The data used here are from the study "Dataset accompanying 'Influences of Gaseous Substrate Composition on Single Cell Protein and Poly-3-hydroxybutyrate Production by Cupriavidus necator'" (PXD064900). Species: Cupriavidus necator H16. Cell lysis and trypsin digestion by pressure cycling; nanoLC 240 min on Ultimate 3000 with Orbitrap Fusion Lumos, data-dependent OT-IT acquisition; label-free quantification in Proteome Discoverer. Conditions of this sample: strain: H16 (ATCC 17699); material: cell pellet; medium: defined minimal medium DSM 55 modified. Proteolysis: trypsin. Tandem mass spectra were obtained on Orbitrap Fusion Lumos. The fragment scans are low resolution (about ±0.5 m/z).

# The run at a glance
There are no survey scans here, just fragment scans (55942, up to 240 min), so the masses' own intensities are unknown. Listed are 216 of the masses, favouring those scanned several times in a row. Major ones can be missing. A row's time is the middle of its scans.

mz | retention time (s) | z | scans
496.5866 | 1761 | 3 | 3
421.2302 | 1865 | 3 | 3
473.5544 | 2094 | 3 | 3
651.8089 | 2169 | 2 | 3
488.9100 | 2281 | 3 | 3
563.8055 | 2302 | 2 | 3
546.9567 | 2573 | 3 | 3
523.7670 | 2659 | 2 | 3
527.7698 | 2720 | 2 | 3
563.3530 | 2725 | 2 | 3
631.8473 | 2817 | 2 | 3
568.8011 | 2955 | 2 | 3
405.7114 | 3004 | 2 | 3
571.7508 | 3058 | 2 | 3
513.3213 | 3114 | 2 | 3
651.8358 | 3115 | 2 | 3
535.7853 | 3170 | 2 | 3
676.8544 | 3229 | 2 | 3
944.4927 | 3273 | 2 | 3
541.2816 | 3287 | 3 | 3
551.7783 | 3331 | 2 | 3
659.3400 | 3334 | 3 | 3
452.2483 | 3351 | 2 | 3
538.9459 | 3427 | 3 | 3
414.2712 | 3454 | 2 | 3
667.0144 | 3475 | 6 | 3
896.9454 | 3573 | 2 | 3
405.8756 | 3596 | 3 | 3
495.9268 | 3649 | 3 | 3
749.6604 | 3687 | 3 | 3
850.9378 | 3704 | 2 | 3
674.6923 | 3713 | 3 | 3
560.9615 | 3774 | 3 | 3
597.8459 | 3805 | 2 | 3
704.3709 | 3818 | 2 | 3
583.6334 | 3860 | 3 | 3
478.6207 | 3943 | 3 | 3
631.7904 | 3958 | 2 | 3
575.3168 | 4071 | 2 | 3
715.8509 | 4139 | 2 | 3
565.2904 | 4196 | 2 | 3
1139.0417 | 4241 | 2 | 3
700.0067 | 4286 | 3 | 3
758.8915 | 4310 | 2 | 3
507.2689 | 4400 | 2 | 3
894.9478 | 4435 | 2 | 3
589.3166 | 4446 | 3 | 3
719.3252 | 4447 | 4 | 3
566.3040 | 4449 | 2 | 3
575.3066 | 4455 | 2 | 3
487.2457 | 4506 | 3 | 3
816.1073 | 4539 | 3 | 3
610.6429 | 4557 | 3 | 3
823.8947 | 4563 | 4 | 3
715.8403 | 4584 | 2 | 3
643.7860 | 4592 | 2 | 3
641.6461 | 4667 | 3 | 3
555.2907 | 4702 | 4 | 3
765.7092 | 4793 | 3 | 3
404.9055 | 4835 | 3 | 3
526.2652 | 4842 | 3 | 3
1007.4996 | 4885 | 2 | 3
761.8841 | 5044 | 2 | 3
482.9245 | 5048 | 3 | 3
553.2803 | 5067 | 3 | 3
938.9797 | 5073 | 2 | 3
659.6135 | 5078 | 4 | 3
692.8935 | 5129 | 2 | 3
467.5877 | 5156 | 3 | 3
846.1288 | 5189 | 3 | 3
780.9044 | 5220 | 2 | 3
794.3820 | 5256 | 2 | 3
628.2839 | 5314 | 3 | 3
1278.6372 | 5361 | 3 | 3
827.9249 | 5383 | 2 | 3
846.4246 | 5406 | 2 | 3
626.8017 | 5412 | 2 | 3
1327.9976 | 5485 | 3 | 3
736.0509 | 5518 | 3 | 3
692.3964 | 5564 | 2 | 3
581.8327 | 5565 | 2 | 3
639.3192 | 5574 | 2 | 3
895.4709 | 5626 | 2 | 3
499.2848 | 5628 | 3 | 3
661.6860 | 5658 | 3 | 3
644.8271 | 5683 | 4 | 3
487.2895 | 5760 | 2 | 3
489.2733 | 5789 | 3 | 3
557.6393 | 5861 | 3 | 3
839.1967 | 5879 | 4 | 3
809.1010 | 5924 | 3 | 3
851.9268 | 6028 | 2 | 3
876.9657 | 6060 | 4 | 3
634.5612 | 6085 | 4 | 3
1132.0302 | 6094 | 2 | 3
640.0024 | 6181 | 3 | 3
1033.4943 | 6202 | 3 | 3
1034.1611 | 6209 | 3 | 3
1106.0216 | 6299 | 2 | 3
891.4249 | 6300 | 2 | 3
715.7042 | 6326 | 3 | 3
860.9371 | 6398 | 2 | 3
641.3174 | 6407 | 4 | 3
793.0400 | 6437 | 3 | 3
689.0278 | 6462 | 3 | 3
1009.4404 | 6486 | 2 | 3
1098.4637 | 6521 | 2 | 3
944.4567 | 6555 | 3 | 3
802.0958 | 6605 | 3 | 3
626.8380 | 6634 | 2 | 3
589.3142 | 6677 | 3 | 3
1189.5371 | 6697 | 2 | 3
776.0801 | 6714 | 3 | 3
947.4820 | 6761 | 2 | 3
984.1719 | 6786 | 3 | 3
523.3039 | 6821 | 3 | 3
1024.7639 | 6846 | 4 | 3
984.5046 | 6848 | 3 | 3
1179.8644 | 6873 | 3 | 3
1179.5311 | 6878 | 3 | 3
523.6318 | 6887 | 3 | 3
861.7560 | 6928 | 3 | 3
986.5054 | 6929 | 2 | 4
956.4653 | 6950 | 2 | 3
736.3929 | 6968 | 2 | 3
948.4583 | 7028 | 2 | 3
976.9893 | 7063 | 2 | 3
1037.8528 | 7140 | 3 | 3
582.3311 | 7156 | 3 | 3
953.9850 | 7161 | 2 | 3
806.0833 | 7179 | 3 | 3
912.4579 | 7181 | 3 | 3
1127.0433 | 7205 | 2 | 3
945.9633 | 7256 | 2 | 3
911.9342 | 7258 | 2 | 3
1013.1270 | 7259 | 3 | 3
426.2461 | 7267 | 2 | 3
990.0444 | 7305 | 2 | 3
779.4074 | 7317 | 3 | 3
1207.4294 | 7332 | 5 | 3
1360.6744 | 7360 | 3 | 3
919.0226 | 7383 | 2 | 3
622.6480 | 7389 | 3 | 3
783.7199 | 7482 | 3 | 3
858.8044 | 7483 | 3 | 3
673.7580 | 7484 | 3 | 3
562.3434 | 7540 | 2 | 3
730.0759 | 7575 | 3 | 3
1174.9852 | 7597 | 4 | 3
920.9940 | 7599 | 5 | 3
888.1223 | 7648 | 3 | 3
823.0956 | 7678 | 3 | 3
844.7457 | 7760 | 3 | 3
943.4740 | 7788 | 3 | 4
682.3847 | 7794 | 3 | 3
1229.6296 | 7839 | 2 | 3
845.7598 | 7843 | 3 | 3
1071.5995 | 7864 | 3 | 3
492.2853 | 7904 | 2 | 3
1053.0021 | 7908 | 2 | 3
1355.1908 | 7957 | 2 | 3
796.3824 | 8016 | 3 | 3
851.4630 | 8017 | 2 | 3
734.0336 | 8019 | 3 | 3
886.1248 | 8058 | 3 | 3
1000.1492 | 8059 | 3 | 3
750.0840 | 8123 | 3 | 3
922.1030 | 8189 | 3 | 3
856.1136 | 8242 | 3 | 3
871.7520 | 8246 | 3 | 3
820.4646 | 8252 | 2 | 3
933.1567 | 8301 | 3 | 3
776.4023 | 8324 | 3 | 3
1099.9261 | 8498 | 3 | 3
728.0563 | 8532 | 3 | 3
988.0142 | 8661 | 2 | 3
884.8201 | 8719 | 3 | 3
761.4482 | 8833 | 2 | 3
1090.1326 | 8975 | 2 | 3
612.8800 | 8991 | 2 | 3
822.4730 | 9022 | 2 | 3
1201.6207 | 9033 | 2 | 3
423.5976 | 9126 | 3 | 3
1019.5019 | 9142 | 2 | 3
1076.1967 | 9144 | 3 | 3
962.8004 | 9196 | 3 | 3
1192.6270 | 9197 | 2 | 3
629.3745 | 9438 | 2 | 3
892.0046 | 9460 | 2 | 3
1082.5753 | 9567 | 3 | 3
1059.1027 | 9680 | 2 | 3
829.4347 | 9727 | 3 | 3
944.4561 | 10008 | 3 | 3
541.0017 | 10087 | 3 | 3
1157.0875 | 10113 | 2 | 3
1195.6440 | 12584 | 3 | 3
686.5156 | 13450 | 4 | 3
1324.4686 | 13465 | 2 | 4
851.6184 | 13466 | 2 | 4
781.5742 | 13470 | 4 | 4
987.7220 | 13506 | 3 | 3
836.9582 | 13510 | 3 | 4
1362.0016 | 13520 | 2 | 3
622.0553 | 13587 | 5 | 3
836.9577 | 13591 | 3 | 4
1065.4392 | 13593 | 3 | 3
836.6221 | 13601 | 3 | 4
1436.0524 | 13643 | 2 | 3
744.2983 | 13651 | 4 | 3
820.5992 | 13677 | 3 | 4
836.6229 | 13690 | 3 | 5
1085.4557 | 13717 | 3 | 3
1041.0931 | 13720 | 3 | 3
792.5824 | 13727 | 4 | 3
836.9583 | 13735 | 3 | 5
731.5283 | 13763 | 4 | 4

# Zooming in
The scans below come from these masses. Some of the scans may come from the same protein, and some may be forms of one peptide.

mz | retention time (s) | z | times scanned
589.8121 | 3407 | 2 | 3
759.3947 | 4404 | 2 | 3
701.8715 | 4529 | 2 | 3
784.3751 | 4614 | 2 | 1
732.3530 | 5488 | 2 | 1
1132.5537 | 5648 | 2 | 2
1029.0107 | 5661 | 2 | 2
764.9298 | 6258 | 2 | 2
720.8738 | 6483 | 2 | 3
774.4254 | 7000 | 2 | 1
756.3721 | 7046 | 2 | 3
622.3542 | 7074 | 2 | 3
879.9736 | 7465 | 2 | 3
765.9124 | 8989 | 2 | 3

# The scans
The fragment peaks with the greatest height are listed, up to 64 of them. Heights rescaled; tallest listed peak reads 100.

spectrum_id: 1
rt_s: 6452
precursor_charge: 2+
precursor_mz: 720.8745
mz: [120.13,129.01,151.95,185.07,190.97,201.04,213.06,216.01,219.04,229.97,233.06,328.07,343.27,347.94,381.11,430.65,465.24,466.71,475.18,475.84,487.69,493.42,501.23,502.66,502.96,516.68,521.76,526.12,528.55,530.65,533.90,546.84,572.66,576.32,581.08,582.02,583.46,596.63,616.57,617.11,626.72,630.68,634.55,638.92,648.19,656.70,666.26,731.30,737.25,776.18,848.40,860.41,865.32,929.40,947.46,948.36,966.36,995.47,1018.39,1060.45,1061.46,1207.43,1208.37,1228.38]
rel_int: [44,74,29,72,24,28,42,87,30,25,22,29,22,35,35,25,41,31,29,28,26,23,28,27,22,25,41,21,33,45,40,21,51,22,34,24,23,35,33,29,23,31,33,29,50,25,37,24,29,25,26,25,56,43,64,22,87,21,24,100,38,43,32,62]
Peak labels: 381.11 y4; 581.08 y6 +SL; 1228.38 y12; 213.06 b2 +IV; 860.41 b8; 430.65 b8^2+; 947.46 b9 +S; 1060.45 b10 +L; 1207.43 b11 +F; 929.40 b9-H2O; 185.07 a2; 120.13 Imm-F; 948.36 b9 13C; 1061.46 b10 13C; 1208.37 b11 13C
Rank 1: IVKGDSIM[Oxidation]SLFAGS (0.90)
Source protein: Ribose-phosphate pyrophosphokinase (prsA, Q0KEP8)

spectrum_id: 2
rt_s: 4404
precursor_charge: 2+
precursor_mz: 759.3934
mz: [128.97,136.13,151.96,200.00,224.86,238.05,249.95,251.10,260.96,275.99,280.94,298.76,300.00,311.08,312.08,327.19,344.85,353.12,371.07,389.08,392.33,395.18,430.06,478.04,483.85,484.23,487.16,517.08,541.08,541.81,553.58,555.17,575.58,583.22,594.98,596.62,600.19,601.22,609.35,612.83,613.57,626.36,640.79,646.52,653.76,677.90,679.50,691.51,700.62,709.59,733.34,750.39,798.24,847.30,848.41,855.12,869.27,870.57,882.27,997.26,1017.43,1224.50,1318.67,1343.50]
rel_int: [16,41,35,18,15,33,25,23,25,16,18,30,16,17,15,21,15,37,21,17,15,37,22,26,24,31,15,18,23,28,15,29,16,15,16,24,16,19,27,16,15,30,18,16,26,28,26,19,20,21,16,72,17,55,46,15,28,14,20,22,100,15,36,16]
Peak labels: 275.99 y2 +EK; 733.34 y7; 847.30 y8 +N; 1017.43 y10 +AV; 1318.67 y13 +STL; 200.00 b2 +QA; 128.97 y1-H2O; 371.07 b4-NH3; 484.23 b5-NH3; 555.17 b6-NH3; 1224.50 b13-H2O; 750.39 parent-H2O^2+
Rank 1: QASTLAVNASDIAEK (0.90)
Source protein: HAMP domain-containing protein (H16_B1933, Q0JZV9)

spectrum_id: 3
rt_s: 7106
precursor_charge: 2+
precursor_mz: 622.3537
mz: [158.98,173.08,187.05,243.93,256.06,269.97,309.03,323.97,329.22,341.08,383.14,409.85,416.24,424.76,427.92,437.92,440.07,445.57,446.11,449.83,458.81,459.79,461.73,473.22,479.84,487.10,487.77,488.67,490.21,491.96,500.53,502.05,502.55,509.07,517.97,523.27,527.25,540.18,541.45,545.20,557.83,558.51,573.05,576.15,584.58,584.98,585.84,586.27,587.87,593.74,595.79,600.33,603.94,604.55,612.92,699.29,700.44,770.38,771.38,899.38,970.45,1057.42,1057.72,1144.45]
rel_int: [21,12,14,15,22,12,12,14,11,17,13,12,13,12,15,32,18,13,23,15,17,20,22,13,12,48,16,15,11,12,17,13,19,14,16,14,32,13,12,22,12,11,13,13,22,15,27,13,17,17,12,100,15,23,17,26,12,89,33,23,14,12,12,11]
Peak labels: 416.24 y4; 487.10 y5 +A; 600.33 y6 +L; 699.29 y7 +V; 770.38 y8 +A; 970.45 y10 +AE; 1057.42 y11 +S; 1144.45 y12 +S; 187.05 b2 +VS; 545.20 b6; 256.06 b3-H2O; 158.98 a2; 446.11 a5; 899.38 b10 or y9; 700.44 y7 13C; 771.38 y8 13C
Rank 1: VSSAEAVLAALRG (0.99)
Source protein: Glutathione-dependent peroxiredoxin (H16_A3267, Q0K6N0)

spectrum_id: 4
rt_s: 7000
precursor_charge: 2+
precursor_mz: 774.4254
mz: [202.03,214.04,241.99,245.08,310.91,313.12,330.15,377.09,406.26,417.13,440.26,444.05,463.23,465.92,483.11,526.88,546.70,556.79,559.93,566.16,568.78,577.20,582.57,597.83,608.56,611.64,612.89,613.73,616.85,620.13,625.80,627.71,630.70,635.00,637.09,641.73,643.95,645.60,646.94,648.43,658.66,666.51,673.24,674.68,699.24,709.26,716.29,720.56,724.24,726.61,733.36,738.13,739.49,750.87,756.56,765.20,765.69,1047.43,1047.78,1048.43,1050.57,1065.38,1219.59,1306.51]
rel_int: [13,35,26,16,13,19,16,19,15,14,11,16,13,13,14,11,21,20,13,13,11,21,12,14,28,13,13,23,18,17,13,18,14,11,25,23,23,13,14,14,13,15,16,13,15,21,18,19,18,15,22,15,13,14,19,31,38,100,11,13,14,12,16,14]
Peak labels: 724.24 y6; 1047.43 y9 +PLL; 559.93 y10^2+ +A; 1219.59 y11 +T; 1306.51 y12 +S; 241.99 b2 +QL; 310.91 b3-H2O; 483.11 b5-H2O; 214.04 a2; 765.69 parent-H2O^2+
Rank 1: QLSTAPLLAETFTR (0.85)
Source protein: Ribose-phosphate pyrophosphokinase (prsA, Q0KEP8)

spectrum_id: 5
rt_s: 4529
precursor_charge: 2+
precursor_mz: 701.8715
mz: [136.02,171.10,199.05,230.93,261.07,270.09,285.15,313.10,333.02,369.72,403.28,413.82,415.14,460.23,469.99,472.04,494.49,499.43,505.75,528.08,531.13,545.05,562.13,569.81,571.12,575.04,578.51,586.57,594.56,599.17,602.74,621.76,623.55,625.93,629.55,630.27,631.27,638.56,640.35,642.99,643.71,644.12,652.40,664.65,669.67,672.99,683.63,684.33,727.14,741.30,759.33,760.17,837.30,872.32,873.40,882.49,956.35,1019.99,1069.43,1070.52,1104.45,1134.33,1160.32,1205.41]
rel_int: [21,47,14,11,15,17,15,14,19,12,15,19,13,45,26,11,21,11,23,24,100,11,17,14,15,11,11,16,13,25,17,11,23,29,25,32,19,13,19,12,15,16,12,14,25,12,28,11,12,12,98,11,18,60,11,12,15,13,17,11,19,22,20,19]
Peak labels: 460.23 y4; 630.27 y6 +VA; 759.33 y7 +E; 872.32 y8 +L; 602.74 y11^2+ +ANM[Oxidation]; 652.40 y12^2+ +V; 199.05 b2 +VV; 270.09 b3 +A; 741.30 y7-H2O; 171.10 a2; 531.13 y5 or b5; 760.17 y7 13C; 873.40 y8 13C
Rank 1: VVANM[Oxidation]LEVAGVER (0.99)
Source protein: Ribose-phosphate pyrophosphokinase (prsA, Q0KEP8)

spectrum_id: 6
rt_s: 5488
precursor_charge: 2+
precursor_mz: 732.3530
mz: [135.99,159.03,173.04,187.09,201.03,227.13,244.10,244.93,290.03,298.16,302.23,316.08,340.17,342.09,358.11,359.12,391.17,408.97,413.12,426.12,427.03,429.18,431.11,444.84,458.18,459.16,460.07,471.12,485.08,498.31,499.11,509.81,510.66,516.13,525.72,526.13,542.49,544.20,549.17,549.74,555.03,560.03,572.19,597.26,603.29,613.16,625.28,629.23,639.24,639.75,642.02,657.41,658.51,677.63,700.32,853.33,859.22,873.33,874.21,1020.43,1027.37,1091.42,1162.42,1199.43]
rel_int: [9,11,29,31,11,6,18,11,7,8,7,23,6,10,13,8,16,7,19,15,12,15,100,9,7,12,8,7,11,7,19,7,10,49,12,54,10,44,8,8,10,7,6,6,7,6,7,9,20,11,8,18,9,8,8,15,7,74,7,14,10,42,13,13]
Peak labels: 408.97 y3 +YAR; 613.16 y5 +FG; 873.33 y7 +PY; 1020.43 y8 +M[Oxidation]; 510.66 y8^2+; 1091.42 y9 +A; 1162.42 y10 +A; 201.03 b2 +SI; 302.23 b3 +T; 391.17 y3-H2O; 426.12 b5-H2O; 173.04 a2; 135.99 Imm-Y; 874.21 y7 13C
Rank 1: SITAAM[Oxidation]PYFGYAR (0.99)
Source protein: Ribose-phosphate pyrophosphokinase (prsA, Q0KEP8)

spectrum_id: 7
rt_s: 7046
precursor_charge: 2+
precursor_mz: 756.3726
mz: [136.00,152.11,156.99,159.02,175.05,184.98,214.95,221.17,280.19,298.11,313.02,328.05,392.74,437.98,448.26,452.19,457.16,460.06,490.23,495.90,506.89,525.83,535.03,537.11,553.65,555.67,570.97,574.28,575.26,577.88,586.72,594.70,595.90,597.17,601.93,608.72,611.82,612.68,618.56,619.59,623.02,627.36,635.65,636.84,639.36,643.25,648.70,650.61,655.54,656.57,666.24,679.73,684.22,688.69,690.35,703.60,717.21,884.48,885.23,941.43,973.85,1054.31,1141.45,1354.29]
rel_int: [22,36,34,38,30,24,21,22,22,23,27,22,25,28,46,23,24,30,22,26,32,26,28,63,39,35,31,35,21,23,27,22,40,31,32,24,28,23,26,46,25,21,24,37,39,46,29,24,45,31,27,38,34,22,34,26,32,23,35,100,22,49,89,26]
Peak labels: 448.26 y4; 666.24 y6 +FA; 884.48 y8 +AF; 941.43 y9 +G; 1054.31 y10 +L; 1141.45 y11 +S; 619.59 y12^2+ +P; 159.02 b2 +SA; 570.97 b6 or y11^2+
Rank 1: SADPSLGAFFAAETK (0.99)
Source protein: HAMP domain-containing protein (H16_B1933, Q0JZV9)

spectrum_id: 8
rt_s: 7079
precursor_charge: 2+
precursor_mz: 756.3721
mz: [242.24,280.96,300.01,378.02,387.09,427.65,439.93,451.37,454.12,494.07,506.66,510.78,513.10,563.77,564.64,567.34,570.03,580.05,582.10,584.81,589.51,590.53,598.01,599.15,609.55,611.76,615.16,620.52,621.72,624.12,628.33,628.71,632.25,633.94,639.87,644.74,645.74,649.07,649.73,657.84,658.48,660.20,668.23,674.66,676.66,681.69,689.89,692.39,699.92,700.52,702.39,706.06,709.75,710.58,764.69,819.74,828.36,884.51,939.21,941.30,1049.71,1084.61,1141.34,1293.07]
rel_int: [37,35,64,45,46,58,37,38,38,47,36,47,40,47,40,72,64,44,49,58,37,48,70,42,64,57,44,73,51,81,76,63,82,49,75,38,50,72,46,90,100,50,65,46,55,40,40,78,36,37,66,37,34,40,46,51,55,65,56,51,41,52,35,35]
Peak labels: 884.51 y8; 941.30 y9 +G; 628.33 b7
Rank 1: SADPSLGAFFAAETK (0.60)
Source protein: HAMP domain-containing protein (H16_B1933, Q0JZV9), if the peptide is right

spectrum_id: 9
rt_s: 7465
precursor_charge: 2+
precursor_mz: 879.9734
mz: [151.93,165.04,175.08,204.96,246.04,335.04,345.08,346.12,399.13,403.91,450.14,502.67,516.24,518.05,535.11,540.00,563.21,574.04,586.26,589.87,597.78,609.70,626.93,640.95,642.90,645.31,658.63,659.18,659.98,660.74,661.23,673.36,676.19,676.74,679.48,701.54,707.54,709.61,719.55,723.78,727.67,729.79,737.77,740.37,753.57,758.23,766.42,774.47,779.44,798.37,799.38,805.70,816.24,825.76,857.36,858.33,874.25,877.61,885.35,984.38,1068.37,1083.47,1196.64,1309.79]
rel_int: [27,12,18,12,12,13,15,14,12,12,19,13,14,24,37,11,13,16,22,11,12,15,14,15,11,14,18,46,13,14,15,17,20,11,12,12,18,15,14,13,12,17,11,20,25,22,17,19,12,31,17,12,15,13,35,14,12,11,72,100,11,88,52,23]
Peak labels: 175.08 y1 +R; 586.26 y6; 798.37 y8 +PD; 885.35 y9 +S; 984.38 y10 +V; 1083.47 y11 +V; 1196.64 y12 +L; 1309.79 y13 +L; 335.04 b3 +NYG; 450.14 b4 +D; 563.21 b5 +L; 676.19 b6 +L; 874.25 b8 +VV; 659.18 b6-NH3; 758.23 b7-NH3; 857.36 b8-NH3; 535.11 a5; 659.98 b6-NH3 13C; 799.38 y8 13C; 858.33 b8-NH3 13C
Rank 1: NYGDLLVVSPDVGGVVR (0.99)
Source protein: Ribose-phosphate pyrophosphokinase (prsA, Q0KEP8)

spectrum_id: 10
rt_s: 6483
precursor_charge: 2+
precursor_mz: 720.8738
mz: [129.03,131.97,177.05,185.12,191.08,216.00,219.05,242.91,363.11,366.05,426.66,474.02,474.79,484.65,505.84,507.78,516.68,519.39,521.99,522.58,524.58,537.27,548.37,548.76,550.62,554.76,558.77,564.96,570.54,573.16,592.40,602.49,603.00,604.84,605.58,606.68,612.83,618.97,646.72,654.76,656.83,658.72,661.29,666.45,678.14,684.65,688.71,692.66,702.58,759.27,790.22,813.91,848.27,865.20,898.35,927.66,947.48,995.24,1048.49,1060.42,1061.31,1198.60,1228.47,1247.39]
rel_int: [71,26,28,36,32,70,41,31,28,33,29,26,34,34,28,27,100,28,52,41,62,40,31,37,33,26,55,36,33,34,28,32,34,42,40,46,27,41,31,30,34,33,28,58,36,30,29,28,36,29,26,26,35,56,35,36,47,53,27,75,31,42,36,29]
The same precursor as scan 1. Recurring here: that scan's b9, b10 and y12.
Peak labels: 1228.47 y12; 947.48 b9; 1060.42 b10 +L; 363.11 y4-H2O; 185.12 a2; 1061.31 b10 13C
Rank 1: IVKGDSIM[Oxidation]SLFAGS (0.60)
Source protein: Ribose-phosphate pyrophosphokinase (prsA, Q0KEP8), if the peptide is right

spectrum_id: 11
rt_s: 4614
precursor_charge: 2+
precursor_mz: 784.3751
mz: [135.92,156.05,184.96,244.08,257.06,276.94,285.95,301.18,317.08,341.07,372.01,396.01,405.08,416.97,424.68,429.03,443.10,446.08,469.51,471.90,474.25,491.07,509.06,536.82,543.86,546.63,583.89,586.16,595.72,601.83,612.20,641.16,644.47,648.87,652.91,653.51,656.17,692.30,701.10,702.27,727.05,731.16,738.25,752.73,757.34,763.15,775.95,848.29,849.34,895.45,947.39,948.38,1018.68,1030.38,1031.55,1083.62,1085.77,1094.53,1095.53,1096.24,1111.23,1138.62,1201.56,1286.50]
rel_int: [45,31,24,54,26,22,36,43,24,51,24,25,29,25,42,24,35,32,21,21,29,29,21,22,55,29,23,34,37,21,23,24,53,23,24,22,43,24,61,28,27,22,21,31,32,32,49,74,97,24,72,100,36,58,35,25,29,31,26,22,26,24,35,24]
Peak labels: 244.08 y2 +PK; 429.03 y4 +AN; 701.10 y7 +TGN; 848.29 y8 +F; 424.68 y8^2+; 947.39 y9 +V; 1094.53 y10 +M[Oxidation]; 285.95 b3-H2O; 849.34 b8-H2O; 474.25 b5 or y9^2+; 1095.53 y10 13C
Rank 1: SSEGLM[Oxidation]VFTGNANPK (0.90)
Source protein: Ribose-phosphate pyrophosphokinase (prsA, Q0KEP8)

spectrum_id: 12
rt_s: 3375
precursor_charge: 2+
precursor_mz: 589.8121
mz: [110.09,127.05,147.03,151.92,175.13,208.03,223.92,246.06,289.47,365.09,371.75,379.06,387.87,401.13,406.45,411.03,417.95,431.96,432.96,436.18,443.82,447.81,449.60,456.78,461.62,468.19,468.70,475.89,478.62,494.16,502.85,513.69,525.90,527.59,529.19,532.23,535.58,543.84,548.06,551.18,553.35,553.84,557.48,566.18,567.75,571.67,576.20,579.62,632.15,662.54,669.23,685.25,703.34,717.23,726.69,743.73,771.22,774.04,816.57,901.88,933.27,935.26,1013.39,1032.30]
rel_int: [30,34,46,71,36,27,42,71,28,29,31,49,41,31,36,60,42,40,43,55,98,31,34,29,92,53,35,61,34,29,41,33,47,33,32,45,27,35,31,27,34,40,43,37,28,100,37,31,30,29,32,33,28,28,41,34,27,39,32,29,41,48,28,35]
Peak labels: 175.13 y1 +R; 246.06 y2 +A; 468.70 y8^2+; 933.27 b8; 717.23 y6-H2O; 703.34 b6-NH3
Rank 1: EINSIYVNAR (0.35); DGQRVTFEVK (0.10)
Different peptides fit this precursor.
Source protein: HAMP domain-containing protein (H16_B1933, Q0JZV9), if the peptide is right

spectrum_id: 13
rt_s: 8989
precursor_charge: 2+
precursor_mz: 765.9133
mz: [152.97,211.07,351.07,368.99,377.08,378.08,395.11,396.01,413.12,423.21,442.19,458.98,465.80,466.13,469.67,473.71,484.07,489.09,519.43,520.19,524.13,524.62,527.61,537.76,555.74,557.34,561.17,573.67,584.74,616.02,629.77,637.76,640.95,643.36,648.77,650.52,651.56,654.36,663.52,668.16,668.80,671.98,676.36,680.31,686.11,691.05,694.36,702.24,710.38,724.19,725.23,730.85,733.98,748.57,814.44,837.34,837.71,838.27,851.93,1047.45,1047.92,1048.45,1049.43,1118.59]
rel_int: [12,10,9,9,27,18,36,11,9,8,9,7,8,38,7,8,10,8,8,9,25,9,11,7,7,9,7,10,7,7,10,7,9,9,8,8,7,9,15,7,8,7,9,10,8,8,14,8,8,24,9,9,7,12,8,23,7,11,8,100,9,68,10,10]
Peak labels: 423.21 y3 +FTR; 524.13 y4 +T; 724.19 y6 +AE; 837.34 y7 +L; 1047.45 y9 +PL; 1118.59 y10 +A; 710.38 y13^2+ +LST; 413.12 b4; 484.07 b5 +A; 694.36 b7 +PL; 395.11 b4-H2O; 466.13 b5-H2O; 676.36 b7-H2O; 725.23 y6 13C
Rank 1: [Gln->pyro-Glu]-QLSTAPLLAETFTR (0.99)
Source protein: Ribose-phosphate pyrophosphokinase (prsA, Q0KEP8)

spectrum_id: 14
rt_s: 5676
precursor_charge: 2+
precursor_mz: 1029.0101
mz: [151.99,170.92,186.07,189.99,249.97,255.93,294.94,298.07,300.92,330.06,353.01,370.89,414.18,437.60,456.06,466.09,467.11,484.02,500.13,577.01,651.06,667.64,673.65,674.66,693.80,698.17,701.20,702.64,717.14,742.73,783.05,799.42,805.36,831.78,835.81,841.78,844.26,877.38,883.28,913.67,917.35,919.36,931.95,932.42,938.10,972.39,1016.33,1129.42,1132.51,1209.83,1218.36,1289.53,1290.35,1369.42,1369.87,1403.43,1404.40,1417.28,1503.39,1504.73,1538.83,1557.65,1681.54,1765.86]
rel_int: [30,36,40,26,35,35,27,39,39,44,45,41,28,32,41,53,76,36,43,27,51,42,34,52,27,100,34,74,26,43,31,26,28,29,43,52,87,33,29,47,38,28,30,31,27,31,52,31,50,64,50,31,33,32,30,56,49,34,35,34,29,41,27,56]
Peak labels: 1016.33 y11; 1218.36 y13 +SD; 1289.53 y14 +A; 1403.43 y15 +N; 938.10 y20^2+; 370.89 b4; 484.02 b5 +L; 353.01 b4-H2O; 466.09 b5-H2O; 467.11 b5-NH3; 693.80 y15-NH3^2+ or y15-H2O^2+; 1404.40 y15 13C
Rank 1: [Gln->pyro-Glu]-QASTLAVNASDIAEKGGDAAGK (0.90)
Source protein: HAMP domain-containing protein (H16_B1933, Q0JZV9)

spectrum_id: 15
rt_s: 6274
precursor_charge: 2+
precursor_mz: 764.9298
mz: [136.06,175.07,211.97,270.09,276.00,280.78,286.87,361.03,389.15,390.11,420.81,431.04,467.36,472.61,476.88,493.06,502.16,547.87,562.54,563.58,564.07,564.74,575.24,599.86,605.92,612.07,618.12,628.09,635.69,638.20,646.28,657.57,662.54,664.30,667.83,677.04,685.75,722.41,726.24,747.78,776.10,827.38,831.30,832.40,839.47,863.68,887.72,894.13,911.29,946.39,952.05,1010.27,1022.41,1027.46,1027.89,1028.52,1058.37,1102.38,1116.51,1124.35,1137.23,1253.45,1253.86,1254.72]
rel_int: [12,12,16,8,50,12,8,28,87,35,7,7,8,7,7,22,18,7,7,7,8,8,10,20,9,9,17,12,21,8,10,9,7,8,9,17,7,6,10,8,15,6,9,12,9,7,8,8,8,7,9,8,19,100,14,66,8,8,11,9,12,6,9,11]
Peak labels: 175.07 y1 +R; 831.30 y9; 1027.46 y11 +PV; 389.15 b3 +M[Oxidation]QI; 502.16 b4 +I; 1253.45 b13; 361.03 a3; 276.00 b2 or y2
Rank 1: M[Oxidation]QIIPVIISGGAGTR (0.90)
Source protein: mannose-1-phosphate guanylyltransferase (manC2, Q0K7P0)

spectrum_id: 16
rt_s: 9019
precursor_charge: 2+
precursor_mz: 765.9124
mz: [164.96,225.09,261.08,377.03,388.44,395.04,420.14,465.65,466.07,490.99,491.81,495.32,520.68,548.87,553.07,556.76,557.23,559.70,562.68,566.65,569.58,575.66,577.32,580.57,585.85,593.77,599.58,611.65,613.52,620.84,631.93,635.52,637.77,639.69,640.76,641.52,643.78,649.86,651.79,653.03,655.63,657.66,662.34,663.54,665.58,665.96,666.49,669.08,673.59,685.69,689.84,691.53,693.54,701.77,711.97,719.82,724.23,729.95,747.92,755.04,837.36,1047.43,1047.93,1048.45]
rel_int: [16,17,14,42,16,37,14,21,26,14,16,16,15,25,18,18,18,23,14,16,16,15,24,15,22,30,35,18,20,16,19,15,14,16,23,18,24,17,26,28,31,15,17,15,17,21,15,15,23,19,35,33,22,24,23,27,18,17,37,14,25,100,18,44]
Same precursor as scan 13. Shared peaks include scan 13's y6, y7 and y9.
Peak labels: 653.03 y5; 724.23 y6 +A; 837.36 y7 +L; 1047.43 y9 +PL; 559.70 y10^2+ +A; 225.09 b2 +[Gln->pyro-Glu]-QL; 395.04 b4-H2O; 466.07 b5-H2O
Rank 1: [Gln->pyro-Glu]-QLSTAPLLAETFTR (0.90)
Source protein: Ribose-phosphate pyrophosphokinase (prsA, Q0KEP8)

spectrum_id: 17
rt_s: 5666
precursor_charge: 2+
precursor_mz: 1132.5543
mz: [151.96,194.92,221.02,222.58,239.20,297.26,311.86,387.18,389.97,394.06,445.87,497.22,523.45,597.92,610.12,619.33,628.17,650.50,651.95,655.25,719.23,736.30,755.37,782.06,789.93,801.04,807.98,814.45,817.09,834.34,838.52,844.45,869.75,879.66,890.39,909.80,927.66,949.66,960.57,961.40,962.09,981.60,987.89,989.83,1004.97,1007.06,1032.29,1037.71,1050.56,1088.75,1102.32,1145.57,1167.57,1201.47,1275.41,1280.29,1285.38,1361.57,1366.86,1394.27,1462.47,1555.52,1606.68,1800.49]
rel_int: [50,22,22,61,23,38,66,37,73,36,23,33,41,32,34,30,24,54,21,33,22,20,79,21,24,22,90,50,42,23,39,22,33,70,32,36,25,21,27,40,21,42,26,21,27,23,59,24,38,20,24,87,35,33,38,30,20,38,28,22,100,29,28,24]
Peak labels: 389.97 y3 +SQR; 719.23 y6 +TDL; 890.39 y8 +GN; 961.40 y9 +A; 1032.29 y10 +A; 1145.57 y11 +I; 1361.57 y13 +SQ[Deamidated]; 1462.47 y14 +T; 1606.68 y16 +SG; 909.80 y18^2+ +IV; 445.87 b5; 844.45 y17-H2O^2+; 1102.32 b12-NH3; 1285.38 b14-H2O
Rank 1: AGTESIVSGTSQ[Deamidated]IAAGNTDLSQR (0.85)
Source protein: HAMP domain-containing protein (H16_B1933, Q0JZV9)

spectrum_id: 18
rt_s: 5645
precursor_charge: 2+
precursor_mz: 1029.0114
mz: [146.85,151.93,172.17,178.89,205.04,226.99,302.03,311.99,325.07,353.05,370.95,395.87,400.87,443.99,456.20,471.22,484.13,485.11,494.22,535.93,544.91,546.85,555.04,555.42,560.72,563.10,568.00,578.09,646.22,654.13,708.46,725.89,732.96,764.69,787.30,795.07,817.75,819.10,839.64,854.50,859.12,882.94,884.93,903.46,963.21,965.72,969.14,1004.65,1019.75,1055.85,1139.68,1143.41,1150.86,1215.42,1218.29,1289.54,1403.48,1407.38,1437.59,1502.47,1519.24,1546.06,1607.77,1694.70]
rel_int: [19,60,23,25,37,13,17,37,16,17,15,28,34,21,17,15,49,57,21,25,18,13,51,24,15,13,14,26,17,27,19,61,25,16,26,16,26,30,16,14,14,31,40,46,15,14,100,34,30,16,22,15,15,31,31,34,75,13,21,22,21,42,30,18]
Same precursor as scan 14. The peaks in common include scan 14's b4, b5, y13, y14 and y15.
Peak labels: 146.85 y1 +K; 903.46 y10; 1218.29 y13 +SDI; 1289.54 y14 +A; 1403.48 y15 +N; 1502.47 y16 +V; 787.30 y17^2+ +A; 370.95 b4; 484.13 b5 +L; 555.04 b6 +A; 654.13 b7 +V; 443.99 y5-NH3; 353.05 b4-H2O; 1694.70 b18-NH3; 456.20 a5; 1019.75 parent-H2O^2+
Rank 1: [Gln->pyro-Glu]-QASTLAVNASDIAEKGGDAAGK (0.90)
Source protein: HAMP domain-containing protein (H16_B1933, Q0JZV9)

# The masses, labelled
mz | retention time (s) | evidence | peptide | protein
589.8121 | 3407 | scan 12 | EINSIYVNAR (only a guess) | HAMP domain-containing protein (Q0JZV9), if the peptide is right
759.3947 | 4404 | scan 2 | QASTLAVNASDIAEK | HAMP domain-containing protein (Q0JZV9)
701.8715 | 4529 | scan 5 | VVANM[Oxidation]LEVAGVER | prsA
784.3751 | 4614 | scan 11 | SSEGLM[Oxidation]VFTGNANPK | prsA
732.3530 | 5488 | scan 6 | SITAAM[Oxidation]PYFGYAR | prsA
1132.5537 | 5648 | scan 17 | AGTESIVSGTSQ[Deamidated]IAAGNTDLSQR | HAMP domain-containing protein (Q0JZV9)
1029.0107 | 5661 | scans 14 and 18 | [Gln->pyro-Glu]-QASTLAVNASDIAEKGGDAAGK | HAMP domain-containing protein (Q0JZV9)
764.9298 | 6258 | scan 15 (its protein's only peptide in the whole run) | M[Oxidation]QIIPVIISGGAGTR | manC2 (rests on one peptide)
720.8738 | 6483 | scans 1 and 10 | IVKGDSIM[Oxidation]SLFAGS | prsA
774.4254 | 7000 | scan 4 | QLSTAPLLAETFTR | prsA
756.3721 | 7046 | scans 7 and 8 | SADPSLGAFFAAETK | HAMP domain-containing protein (Q0JZV9)
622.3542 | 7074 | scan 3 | VSSAEAVLAALRG | Glutathione-dependent peroxiredoxin (Q0K6N0)
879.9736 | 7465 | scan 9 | NYGDLLVVSPDVGGVVR | prsA
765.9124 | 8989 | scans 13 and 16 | [Gln->pyro-Glu]-QLSTAPLLAETFTR | prsA

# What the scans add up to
- Scans 1, 4, 5, 6, 9, 11, 13 and 16: 6 peptides of Ribose-phosphate pyrophosphokinase (prsA, Q0KEP8). These scans cover residues 2-16, 86-98, 114-126, 162-178 and 290-317 of its 317 residues. Scan 10 may belong here too.
- Scans 2, 7, 14, 17 and 18: 4 peptides of HAMP domain-containing protein (H16_B1933, Q0JZV9). These scans cover residues 73-87, 266-288 and 319-340 of its 513 residues. Scans 8 and 12 may belong here too.